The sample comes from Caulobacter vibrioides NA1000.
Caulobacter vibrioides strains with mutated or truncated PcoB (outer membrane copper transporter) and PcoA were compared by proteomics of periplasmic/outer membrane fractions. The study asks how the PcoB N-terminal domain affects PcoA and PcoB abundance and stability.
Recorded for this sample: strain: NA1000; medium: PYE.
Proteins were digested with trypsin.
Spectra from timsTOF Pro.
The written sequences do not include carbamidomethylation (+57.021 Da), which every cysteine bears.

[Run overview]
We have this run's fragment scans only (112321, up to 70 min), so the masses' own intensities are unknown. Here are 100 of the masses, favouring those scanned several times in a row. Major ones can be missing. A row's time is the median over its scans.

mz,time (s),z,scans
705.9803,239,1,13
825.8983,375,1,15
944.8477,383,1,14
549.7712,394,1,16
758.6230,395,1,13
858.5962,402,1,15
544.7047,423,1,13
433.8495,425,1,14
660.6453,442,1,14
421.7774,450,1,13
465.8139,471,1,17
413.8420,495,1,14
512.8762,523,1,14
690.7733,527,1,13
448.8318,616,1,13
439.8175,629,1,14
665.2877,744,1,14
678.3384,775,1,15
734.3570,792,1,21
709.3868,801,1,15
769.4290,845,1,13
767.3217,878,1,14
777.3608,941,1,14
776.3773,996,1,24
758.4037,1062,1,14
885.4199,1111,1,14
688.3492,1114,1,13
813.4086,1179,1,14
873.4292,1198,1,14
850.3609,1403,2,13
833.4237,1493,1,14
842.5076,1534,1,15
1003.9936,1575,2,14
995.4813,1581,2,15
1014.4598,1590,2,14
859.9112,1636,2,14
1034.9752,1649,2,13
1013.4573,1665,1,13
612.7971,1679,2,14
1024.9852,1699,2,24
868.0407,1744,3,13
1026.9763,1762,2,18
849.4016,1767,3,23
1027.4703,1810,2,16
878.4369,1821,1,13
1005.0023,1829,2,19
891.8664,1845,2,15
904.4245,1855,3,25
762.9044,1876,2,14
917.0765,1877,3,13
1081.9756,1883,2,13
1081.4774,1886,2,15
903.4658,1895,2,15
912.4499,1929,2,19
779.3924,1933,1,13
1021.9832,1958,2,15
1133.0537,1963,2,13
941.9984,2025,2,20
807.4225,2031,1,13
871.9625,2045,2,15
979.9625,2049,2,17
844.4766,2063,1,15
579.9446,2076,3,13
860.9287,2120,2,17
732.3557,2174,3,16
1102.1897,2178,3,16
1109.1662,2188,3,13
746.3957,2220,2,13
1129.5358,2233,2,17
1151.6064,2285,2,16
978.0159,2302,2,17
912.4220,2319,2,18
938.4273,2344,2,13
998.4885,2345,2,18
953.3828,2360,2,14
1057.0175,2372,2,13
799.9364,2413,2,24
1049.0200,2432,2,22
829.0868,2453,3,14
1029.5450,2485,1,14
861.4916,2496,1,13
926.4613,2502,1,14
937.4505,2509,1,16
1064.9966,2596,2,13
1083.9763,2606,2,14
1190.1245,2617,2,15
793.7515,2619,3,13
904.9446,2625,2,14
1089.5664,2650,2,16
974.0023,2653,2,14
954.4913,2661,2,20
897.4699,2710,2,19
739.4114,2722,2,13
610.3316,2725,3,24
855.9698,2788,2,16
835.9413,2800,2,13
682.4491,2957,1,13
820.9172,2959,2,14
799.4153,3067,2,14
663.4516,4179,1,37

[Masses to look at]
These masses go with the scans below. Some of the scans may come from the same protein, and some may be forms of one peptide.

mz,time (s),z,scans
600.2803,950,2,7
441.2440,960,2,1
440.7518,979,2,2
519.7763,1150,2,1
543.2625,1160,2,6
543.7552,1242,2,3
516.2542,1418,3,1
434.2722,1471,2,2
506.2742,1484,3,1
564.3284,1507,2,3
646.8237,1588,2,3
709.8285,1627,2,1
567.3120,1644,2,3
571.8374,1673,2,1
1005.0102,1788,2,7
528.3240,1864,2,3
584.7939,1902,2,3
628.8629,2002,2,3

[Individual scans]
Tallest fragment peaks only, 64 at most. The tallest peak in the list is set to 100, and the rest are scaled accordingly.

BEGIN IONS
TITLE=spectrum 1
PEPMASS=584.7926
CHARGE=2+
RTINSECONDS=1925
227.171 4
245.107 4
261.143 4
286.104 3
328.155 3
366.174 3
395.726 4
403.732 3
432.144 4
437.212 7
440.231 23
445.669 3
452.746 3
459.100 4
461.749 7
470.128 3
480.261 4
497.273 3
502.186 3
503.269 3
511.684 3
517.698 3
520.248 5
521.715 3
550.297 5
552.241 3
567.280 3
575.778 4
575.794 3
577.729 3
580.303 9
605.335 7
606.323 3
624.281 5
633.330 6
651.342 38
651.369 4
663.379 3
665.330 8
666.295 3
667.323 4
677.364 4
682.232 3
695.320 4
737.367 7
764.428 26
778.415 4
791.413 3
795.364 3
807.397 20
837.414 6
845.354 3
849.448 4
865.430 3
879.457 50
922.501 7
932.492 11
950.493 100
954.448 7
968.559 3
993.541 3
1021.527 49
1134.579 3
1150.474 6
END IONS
Interpretation: TLLDHAIDAAE
Certainty: 98%
Interpreted peaks: 950.49 is b9 | 879.46 is b8 | 1021.53 is b10 | 651.34 is b6 | 764.43 is b7 | 440.23 is b8^2 | 580.30 is b5 | 954.45 is y9 | 437.21 is internal LDHA | 922.50 is a9 | 633.33 is b6-18 | 366.17 is internal LDH | 575.79 is parent-18^2

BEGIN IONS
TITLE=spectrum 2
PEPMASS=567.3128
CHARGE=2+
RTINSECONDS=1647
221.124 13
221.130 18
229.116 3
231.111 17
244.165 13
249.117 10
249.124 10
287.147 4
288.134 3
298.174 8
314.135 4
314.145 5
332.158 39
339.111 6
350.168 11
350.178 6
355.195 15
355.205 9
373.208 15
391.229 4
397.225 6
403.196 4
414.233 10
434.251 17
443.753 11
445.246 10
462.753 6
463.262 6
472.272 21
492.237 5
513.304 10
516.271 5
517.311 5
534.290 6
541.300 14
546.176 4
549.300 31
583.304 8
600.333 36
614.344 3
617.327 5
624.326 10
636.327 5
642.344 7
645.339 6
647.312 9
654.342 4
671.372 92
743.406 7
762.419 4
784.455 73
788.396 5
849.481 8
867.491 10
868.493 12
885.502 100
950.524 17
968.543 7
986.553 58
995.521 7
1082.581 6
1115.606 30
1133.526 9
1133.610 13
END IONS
Interpretation: FTTIAQVEPK
Certainty: 99%
Interpreted peaks: 885.50 is y8 | 671.37 is y6 | 784.46 is y7 | 986.55 is y9 | 332.16 is b3-18 | 600.33 is y5 | 472.27 is y4 | 221.13 is a2 | 434.25 is y8-18^2 | 231.11 is b2-18 | 373.21 is y3 | 355.20 is y3-18 | 244.17 is y2 | 350.17 is b3 | 867.49 is y8-18 | 414.23 is internal TIAQ | 249.12 is b2 | 445.25 is b4-18 | 583.30 is y5-17 | 968.54 is y9-18 | 743.41 is b7-18 | 534.29 is b5 | 654.34 is y6-17 | 229.12 is internal VE

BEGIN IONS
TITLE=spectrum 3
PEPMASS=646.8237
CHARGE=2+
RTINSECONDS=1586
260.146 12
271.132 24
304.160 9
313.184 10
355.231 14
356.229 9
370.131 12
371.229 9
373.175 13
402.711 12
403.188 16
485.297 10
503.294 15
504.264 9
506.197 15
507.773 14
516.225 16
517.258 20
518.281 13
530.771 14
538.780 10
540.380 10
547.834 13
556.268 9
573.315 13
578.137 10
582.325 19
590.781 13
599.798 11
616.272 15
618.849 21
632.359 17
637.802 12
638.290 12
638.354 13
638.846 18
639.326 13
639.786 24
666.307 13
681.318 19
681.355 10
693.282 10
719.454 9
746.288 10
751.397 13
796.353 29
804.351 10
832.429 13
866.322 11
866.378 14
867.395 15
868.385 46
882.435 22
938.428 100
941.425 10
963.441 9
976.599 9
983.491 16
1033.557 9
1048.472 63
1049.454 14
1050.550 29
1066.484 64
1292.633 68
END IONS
Interpretation: LLQAADYN[Deamidated]VER
Certainty: 90%
Interpreted peaks: 938.43 is y8 | 1066.48 is y9 | 1048.47 is y9-18 | 796.35 is y6 | 681.32 is y5 | 867.40 is y7 | 355.23 is b3 | 1049.45 is y9-17 | 304.16 is y2

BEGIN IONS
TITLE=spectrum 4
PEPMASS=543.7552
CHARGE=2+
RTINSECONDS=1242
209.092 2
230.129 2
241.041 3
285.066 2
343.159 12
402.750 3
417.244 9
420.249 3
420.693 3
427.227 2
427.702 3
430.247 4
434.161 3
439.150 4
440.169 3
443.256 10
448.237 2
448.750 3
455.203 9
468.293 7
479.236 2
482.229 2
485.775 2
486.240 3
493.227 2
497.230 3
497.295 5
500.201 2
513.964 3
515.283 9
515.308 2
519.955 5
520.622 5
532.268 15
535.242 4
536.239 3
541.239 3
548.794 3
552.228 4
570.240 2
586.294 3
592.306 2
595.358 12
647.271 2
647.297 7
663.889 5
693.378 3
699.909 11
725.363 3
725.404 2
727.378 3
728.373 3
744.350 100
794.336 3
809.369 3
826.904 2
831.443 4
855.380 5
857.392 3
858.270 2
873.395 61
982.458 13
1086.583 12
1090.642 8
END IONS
Interpretation: NVEPDDLQ[Deamidated]R
Certainty: 98%
Interpreted peaks: 744.35 is y6 | 873.40 is y7 | 532.27 is y4 | 343.16 is b3 | 417.24 is y3 | 647.30 is y5 | 855.38 is y7-18 | 535.24 is parent-17^2 | 570.24 is internal PDDLQ[Deamidated]

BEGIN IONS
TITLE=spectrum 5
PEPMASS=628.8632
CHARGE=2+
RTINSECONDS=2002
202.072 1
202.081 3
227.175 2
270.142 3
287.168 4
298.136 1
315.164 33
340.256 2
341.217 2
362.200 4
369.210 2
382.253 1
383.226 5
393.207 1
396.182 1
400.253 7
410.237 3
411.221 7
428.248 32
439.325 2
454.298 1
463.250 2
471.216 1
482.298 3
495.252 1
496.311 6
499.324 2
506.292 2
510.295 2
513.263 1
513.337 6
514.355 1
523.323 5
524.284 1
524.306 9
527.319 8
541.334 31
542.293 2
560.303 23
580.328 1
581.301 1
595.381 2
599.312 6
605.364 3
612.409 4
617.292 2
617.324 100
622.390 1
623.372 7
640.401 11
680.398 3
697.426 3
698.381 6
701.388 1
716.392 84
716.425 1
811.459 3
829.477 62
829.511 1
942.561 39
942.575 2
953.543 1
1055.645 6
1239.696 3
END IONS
Interpretation: SNILLVGPTGTGK
Certainty: 99%
Interpreted peaks: 617.32 is y7 | 716.39 is y8 | 829.48 is y9 | 942.56 is y10 | 315.16 is b3 | 428.25 is b4 | 541.33 is b5 | 560.30 is y6 | 640.40 is b6 | 524.31 is b5-17 | 400.25 is a4 | 411.22 is b4-17 | 623.37 is b6-17 | 1055.65 is y11 | 599.31 is y7-18 | 513.34 is a5 | 698.38 is y8-18 | 523.32 is b5-18 | 362.20 is y4 | 612.41 is a6 | 287.17 is a3 | 697.43 is b7 | 202.08 is b2 | 410.24 is b4-18 | 680.40 is b7-17 | 811.46 is y9-18 | 439.33 is internal ILLV | 340.26 is internal ILL | 463.25 is y5 | 227.18 is internal IL | 542.29 is y6-18 | 341.22 is internal NIL | 622.39 is b6-18 | 454.30 is internal NILL | 298.14 is b3-17

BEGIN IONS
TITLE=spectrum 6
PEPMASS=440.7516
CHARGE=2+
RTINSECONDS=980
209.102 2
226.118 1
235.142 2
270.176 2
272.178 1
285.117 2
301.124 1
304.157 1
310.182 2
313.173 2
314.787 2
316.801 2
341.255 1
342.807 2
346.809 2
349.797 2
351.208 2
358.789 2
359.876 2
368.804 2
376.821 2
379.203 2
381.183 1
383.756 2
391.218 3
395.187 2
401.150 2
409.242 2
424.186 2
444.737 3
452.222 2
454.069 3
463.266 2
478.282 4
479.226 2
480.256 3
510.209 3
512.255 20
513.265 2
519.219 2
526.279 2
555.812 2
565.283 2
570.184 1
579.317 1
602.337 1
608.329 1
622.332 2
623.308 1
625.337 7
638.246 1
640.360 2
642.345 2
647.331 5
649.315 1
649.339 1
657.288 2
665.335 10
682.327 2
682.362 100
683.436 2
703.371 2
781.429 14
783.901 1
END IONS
Interpretation: VVGLAHER
Certainty: 99%
Interpreted peaks: 682.36 is y6 | 512.26 is y4 | 781.43 is y7 | 665.34 is y6-17 | 625.34 is y5 | 391.22 is y7^2 | 313.17 is y5^2 | 209.10 is internal AH | 304.16 is y2

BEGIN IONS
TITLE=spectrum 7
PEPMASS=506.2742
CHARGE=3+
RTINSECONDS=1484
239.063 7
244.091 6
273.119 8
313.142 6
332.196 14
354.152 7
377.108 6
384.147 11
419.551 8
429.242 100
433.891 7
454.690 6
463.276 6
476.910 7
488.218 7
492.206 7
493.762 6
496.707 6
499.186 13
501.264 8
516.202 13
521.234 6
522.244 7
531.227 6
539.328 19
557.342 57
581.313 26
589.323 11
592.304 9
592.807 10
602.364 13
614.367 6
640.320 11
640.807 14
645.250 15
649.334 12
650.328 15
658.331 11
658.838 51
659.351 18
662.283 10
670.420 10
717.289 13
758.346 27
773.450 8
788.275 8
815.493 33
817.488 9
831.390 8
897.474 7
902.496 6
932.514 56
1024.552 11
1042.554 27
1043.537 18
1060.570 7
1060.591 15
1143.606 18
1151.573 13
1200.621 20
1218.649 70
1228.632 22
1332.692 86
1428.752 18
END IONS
Interpretation: ALNGTQDFIKPNAK
Certainty: 99%
Interpreted peaks: 429.24 is y4 | 1332.69 is y12 | 1218.65 is y11 | 557.34 is y5 | 932.51 is y8 | 1042.55 is y9-18 | 581.31 is y10^2 | 1200.62 is y11-18 | 1043.54 is y9-17 | 1428.75 is y13-17 | 1143.61 is y10-18 | 650.33 is b12^2 | 332.20 is y3 | 658.33 is y12-17^2 | 670.42 is y6 | 817.49 is y7 | 273.12 is internal NGT | 492.21 is internal TQDF | 1060.57 is y9 | 244.09 is internal QD

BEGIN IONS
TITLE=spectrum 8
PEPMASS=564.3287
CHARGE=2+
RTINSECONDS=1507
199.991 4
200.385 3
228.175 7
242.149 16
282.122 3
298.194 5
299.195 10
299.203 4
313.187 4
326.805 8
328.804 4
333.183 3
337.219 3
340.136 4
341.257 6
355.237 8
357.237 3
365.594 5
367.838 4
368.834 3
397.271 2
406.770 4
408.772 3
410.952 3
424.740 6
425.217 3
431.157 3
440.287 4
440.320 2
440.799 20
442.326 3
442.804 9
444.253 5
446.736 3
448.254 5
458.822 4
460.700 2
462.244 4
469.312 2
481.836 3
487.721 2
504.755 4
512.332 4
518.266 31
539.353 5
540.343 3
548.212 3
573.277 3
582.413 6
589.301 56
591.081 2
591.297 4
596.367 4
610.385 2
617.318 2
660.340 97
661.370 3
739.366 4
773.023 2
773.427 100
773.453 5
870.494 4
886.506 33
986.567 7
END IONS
Interpretation: AAVILAAGQGTR
Certainty: 99%
Interpreted peaks: 773.43 is y8 | 660.34 is y7 | 589.30 is y6 | 886.51 is y9 | 518.27 is y5 | 242.15 is b3 | 355.24 is b4 | 539.35 is b6 | 313.19 is internal LAAG | 333.18 is y3 | 337.22 is b4-18 | 610.39 is b7

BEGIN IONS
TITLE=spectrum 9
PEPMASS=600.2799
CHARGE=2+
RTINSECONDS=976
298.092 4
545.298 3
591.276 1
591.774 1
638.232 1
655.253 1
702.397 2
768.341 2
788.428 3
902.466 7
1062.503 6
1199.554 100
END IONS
Interpretation: HCNSGVLAADR
Certainty: 99%
Interpreted peaks: 1199.55 is parent | 902.47 is y9 | 1062.50 is y10 | 298.09 is b2 | 545.30 is y5 | 788.43 is y8 | 768.34 is b7 | 591.77 is parent-17^2 | 591.28 is parent-18^2 | 655.25 is b6 | 638.23 is b6-17

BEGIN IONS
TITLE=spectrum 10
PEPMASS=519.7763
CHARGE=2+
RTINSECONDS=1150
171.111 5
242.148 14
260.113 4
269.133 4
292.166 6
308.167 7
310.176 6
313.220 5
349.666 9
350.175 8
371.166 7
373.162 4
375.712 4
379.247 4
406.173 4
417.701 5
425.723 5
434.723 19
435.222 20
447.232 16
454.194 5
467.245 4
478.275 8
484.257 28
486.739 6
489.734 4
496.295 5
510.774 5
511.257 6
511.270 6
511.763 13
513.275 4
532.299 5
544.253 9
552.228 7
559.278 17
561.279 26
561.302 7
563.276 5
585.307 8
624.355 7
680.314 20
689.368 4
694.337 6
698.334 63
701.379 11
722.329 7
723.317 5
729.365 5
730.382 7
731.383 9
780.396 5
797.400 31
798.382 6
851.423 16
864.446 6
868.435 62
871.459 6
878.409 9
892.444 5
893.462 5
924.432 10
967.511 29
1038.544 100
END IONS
Interpretation: AVAVHNHYK
Certainty: 99%
Interpreted peaks: 1038.54 is parent | 698.33 is y5 | 868.44 is y7 | 797.40 is y6 | 967.51 is y8 | 484.26 is y8^2 | 561.28 is y4 | 435.22 is y7^2 M+1 | 434.72 is y7^2 | 851.42 is y7-17 | 447.23 is y3 | 242.15 is b3 | 701.38 is a7 | 544.25 is y4-17 | 349.67 is y5^2 | 478.28 is b5 | 552.23 is internal HNHY | 864.45 is a8 | 292.17 is y2-18 | 511.27 is parent-17^2 | 310.18 is y2 | 729.37 is b7 | 171.11 is b2 | 892.44 is b8 | 510.77 is parent-18^2

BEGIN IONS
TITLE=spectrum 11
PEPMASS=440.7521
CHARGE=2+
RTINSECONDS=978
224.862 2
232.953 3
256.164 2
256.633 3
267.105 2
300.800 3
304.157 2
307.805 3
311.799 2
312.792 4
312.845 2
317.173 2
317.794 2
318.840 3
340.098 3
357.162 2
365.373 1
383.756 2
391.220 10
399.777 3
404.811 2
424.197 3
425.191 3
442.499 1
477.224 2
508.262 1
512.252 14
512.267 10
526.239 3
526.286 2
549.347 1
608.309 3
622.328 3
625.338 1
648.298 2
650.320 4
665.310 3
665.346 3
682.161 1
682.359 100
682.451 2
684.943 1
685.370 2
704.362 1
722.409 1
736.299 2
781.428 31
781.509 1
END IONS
Same precursor as scan 6 and at about the same time. Recurring here: scan 6's y2, y4, y5, y6, y7 and y7^2.
Interpretation: VVGLAHER
Certainty: 98%
Interpreted peaks: 682.36 is y6 | 781.43 is y7 | 512.25 is y4 | 391.22 is y7^2 | 256.63 is y4^2 | 424.20 is y3-17 | 665.35 is y6-17 | 608.31 is y5-17 | 304.16 is y2 | 256.16 is b3 | 267.11 is internal HE | 625.34 is y5

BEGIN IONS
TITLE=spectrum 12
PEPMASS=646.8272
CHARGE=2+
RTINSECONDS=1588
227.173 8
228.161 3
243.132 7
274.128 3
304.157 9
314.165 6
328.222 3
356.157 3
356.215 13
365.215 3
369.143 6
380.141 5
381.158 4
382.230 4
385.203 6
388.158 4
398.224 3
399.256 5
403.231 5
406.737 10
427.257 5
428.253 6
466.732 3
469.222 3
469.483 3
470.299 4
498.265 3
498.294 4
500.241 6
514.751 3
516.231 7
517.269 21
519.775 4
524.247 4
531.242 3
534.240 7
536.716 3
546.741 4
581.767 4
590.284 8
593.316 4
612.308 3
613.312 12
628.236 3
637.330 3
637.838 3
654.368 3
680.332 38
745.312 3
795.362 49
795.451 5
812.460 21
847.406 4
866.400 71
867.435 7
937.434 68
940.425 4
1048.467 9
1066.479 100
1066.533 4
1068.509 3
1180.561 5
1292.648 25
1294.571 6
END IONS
Interpretation: LLQ[Deamidated]AADYNVER
Certainty: 99%
Interpreted peaks: 1066.48 is y9 | 866.40 is y7 | 937.43 is y8 | 795.36 is y6 | 680.33 is y5 | 1292.65 is parent | 517.27 is y4 | 356.22 is b3 | 613.31 is b6 | 1048.47 is y9-18 | 304.16 is y2 | 227.17 is b2 | 590.28 is y10^2 | 243.13 is internal LQ[Deamidated] | 500.24 is y4-17 | 399.26 is a4 | 403.23 is y3 | 427.26 is b4 | 498.29 is b5 | 470.30 is a5 | 581.77 is y10-17^2 | 328.22 is a3 | 469.22 is y8^2

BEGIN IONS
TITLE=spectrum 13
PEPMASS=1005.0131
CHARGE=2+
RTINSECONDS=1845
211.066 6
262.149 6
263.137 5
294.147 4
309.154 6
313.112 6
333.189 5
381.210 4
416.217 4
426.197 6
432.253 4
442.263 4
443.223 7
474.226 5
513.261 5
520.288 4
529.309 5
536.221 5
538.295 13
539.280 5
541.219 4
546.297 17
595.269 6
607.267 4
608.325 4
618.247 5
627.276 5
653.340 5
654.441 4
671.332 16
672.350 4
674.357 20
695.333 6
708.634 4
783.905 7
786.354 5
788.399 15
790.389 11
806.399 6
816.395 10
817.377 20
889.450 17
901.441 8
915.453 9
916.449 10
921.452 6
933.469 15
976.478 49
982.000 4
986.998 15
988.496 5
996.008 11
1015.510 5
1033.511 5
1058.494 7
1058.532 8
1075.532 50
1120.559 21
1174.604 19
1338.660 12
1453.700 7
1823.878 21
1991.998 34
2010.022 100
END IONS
Interpretation: unidentified
Several fragments fit a peptide of similar m/z: LANGSIDYVVSTNQNVASR, charge 2, m/z 1004.51; its peaks: 262.15 is y2 | 333.19 is y3 | 432.25 is y4 | 443.22 is b5 | 546.30 is y5 | 671.33 is b7 | 674.36 is y6 | 788.40 is y7 | 889.45 is y8 | 933.47 is b9 | 976.48 is y9 | 1823.88 is y17

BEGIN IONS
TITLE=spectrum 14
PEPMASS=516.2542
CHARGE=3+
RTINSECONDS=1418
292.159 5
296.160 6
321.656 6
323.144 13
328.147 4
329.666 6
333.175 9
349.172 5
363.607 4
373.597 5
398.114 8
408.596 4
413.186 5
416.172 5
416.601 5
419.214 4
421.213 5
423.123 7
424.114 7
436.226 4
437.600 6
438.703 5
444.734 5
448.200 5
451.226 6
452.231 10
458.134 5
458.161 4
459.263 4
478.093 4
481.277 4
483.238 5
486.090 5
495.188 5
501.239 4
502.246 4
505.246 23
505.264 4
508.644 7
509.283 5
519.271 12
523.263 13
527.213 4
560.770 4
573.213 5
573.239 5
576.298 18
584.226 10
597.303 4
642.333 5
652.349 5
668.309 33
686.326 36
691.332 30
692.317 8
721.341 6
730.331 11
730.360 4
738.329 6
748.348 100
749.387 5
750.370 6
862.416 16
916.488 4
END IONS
Interpretation: ANHLSYLGDGSVGEK
Certainty: 99%
Interpreted peaks: 748.35 is y8 | 686.33 is b6 | 668.31 is b6-18 | 691.33 is y7 | 505.25 is b5-18 | 576.30 is y6 | 323.14 is b3 | 523.26 is b5 | 519.27 is y5 | 730.33 is y8-18 | 333.18 is y3 | 692.32 is b14-17^2 | 502.25 is y5-17 | 436.23 is b4

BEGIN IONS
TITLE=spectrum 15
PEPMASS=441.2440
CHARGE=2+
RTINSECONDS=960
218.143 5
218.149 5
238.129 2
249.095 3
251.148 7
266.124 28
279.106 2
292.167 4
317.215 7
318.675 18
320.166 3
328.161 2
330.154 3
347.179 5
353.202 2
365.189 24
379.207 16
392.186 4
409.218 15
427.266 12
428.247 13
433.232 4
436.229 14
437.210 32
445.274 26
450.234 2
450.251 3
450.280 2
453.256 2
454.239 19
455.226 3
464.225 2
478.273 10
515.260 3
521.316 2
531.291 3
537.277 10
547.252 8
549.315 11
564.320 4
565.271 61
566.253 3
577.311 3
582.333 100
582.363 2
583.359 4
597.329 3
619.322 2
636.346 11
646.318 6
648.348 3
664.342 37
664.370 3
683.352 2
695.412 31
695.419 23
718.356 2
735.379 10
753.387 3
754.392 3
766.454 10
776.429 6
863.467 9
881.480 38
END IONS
Interpretation: DALHQVAK
Certainty: 99%
Interpreted peaks: 582.33 is y5 | 565.27 is b5 | 881.48 is parent | 664.34 is b6 | 437.21 is b4 | 266.12 is internal HQ | 445.27 is y4 | 365.19 is internal HQV | 695.42 is y6 | 379.21 is internal LHQ | 409.22 is a4 | 436.23 is internal HQVA | 428.25 is y4-17 | 427.27 is y4-18 | 636.35 is a6 | 735.38 is b7 | 766.45 is y7 | 537.28 is a5 | 478.27 is internal LHQV | 317.22 is y3 | 251.15 is internal LH | 218.15 is y2 | 238.13 is internal HQ-28 | 718.36 is b7-17

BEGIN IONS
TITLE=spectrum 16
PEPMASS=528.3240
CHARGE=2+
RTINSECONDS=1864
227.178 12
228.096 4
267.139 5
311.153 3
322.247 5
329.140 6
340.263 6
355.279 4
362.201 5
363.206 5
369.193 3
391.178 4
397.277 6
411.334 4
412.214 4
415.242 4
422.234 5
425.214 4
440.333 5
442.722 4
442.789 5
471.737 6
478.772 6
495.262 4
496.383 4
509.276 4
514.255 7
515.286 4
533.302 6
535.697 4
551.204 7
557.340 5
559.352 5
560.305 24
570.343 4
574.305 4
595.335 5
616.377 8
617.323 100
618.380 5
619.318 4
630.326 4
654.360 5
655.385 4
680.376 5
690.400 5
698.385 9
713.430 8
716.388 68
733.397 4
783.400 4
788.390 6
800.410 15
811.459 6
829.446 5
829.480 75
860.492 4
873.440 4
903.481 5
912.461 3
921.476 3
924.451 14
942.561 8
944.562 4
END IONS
Relative to scan 5, this peptide measures about 201.08 Da lighter. Recurring here: scan 5's y4, y6, y7, y8, y9 and y10. Moved by the same mass: scan 5's b5 to 340.26 (b3 here).
Interpretation: ILLVGPTGTGK
Certainty: 99%
Interpreted peaks: 617.32 is y7 | 829.48 is y9 | 716.39 is y8 | 560.31 is y6 | 227.18 is b2 | 698.39 is y8-18 | 942.56 is y10 | 811.46 is y9-18 | 340.26 is b3 | 322.25 is b3-18 | 362.20 is y4 | 415.24 is y9^2

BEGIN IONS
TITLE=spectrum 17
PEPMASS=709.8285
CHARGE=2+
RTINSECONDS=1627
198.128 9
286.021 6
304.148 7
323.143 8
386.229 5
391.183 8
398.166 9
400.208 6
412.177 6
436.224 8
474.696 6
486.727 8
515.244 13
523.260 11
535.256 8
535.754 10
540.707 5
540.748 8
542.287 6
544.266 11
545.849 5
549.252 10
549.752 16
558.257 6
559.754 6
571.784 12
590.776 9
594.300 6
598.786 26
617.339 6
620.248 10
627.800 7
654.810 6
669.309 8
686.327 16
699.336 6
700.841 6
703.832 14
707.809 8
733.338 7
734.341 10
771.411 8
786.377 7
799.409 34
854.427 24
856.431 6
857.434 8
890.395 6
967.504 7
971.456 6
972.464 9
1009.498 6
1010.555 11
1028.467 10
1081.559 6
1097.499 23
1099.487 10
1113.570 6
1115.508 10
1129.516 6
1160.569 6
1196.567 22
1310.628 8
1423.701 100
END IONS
Against scan 14, the neutral mass is about 128.10 Da lighter. The peaks in common include scan 14's b3, b4, b5 and b6. Shifted by that mass: that scan's y5 to 391.18 (y4 here), y8 to 620.25 (y7 here).
Interpretation: ANHLSYLGDGSVGE
Certainty: 99%
Interpreted peaks: 799.41 is b7 | 598.79 is b12-18^2 | 1097.50 is b11-18 | 1196.57 is b12-18 | 549.75 is b11-17^2 | 686.33 is b6 | 523.26 is b5 | 1115.51 is b11 | 549.25 is b11-18^2 | 620.25 is y7 | 1028.47 is b10 | 669.31 is b6-17 | 436.22 is b4 | 323.14 is b3 | 771.41 is a7 | 391.18 is y4 | 304.15 is y3 | 627.80 is b13-17^2 | 733.34 is y8 | 400.21 is b7^2 | 971.46 is b9 | 856.43 is b8 | 558.26 is b11^2

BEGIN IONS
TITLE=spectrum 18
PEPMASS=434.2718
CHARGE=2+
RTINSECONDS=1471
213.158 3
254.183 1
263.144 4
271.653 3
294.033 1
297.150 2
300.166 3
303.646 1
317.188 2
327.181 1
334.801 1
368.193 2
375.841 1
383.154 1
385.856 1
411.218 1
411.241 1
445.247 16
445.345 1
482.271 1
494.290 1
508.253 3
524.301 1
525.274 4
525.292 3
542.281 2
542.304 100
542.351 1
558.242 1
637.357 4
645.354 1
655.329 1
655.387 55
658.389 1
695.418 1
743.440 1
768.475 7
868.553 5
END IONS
Interpretation: VILPQAAR
Certainty: 99%
Interpreted peaks: 542.30 is y5 | 655.39 is y6 | 445.25 is y4 | 768.48 is y7 | 263.14 is y5-17^2 | 525.27 is y5-17 | 213.16 is b2 | 300.17 is y3-17 | 271.65 is y5^2 | 317.19 is y3

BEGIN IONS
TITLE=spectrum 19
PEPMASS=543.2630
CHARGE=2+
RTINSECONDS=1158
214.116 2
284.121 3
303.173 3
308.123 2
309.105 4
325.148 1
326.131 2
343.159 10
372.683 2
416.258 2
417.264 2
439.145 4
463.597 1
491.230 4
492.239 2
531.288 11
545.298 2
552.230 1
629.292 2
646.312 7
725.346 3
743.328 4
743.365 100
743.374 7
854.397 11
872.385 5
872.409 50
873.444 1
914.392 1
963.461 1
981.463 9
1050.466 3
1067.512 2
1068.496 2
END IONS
Relative to scan 4, this peptide measures about 0.98 Da lighter. Shared peaks include scan 4's b3. Moved by the same mass: that scan's y3 to 416.26, y4 to 531.29, y5 to 646.31, y6 to 743.37, y7 to 872.41.
Interpretation: NVEPDDLQR
Certainty: 99%
Interpreted peaks: 743.37 is y6 | 872.41 is y7 | 531.29 is y4 | 854.40 is y7-18 | 343.16 is b3 | 646.31 is y5 | 303.17 is y2 | 725.35 is y6-18 | 326.13 is b3-17 | 629.29 is y5-17 | 214.12 is b2 | 416.26 is y3 | 325.15 is b3-18

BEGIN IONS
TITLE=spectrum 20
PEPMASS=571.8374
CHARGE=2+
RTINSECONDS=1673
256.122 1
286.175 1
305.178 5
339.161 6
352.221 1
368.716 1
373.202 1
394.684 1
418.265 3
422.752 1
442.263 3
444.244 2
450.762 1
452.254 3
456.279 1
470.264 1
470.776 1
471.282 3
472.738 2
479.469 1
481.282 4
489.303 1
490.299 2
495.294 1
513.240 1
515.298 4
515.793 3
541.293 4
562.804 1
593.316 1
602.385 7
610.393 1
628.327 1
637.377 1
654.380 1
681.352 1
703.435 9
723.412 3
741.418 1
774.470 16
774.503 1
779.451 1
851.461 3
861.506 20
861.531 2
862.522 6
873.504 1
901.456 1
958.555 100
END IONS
Interpretation: IAPSATIAISAK
Certainty: 99%
Interpreted peaks: 958.56 is y10 | 861.51 is y9 | 774.47 is y8 | 703.44 is y7 | 602.39 is y6 | 305.18 is y3 | 541.29 is b6 | 515.30 is y11^2 | 418.27 is y4 | 286.18 is internal ATI | 352.22 is y7^2 | 470.78 is y10-18^2 | 489.30 is y5 | 654.38 is b7

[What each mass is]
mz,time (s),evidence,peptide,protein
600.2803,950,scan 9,HCNSGVLAADR,glmU
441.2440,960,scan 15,DALHQVAK,clpX
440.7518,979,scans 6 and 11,VVGLAHER,glmU
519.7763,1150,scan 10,AVAVHNHYK,clpX
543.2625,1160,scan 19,NVEPDDLQR,clpX
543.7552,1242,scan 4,NVEPDDLQ[Deamidated]R,clpX
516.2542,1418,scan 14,ANHLSYLGDGSVGEK,glmU
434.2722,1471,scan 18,VILPQAAR,Cystine transport system permease protein (A0A0H3C842)
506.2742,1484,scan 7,ALNGTQDFIKPNAK,Aminotransferase (A0A0H3C8I0)
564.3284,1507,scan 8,AAVILAAGQGTR,glmU
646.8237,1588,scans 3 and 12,LLQ[Deamidated]AADYNVER,clpX
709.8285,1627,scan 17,ANHLSYLGDGSVGE,glmU
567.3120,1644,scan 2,FTTIAQVEPK,Aminotransferase (A0A0H3C8I0)
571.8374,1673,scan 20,IAPSATIAISAK,Aminotransferase (A0A0H3C8I0)
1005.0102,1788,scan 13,no label,-
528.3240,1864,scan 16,ILLVGPTGTGK,clpX
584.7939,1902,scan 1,TLLDHAIDAAE,glmU
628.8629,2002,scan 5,SNILLVGPTGTGK,clpX

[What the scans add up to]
- Scans 1, 6, 8, 9, 11, 14 and 17: 6 peptides of Bifunctional protein GlmU (glmU, B8GYT1). These scans cover residues 13-24, 40-50, 178-188, 212-219 and 354-368 of its 462 residues.
- Scans 2, 7 and 20: 3 peptides of Aminotransferase (CCNA_01603, A0A0H3C8I0). These scans cover residues 11-22, 217-226 and 283-296 of its 400 residues.
- Scans 3, 4, 5, 10, 12, 15, 16 and 19: 6 peptides of ATP-dependent Clp protease ATP-binding subunit ClpX (clpX, B8GX14). These scans cover residues 88-96, 112-124, 164-174, 286-294 and 350-357 of its 420 residues.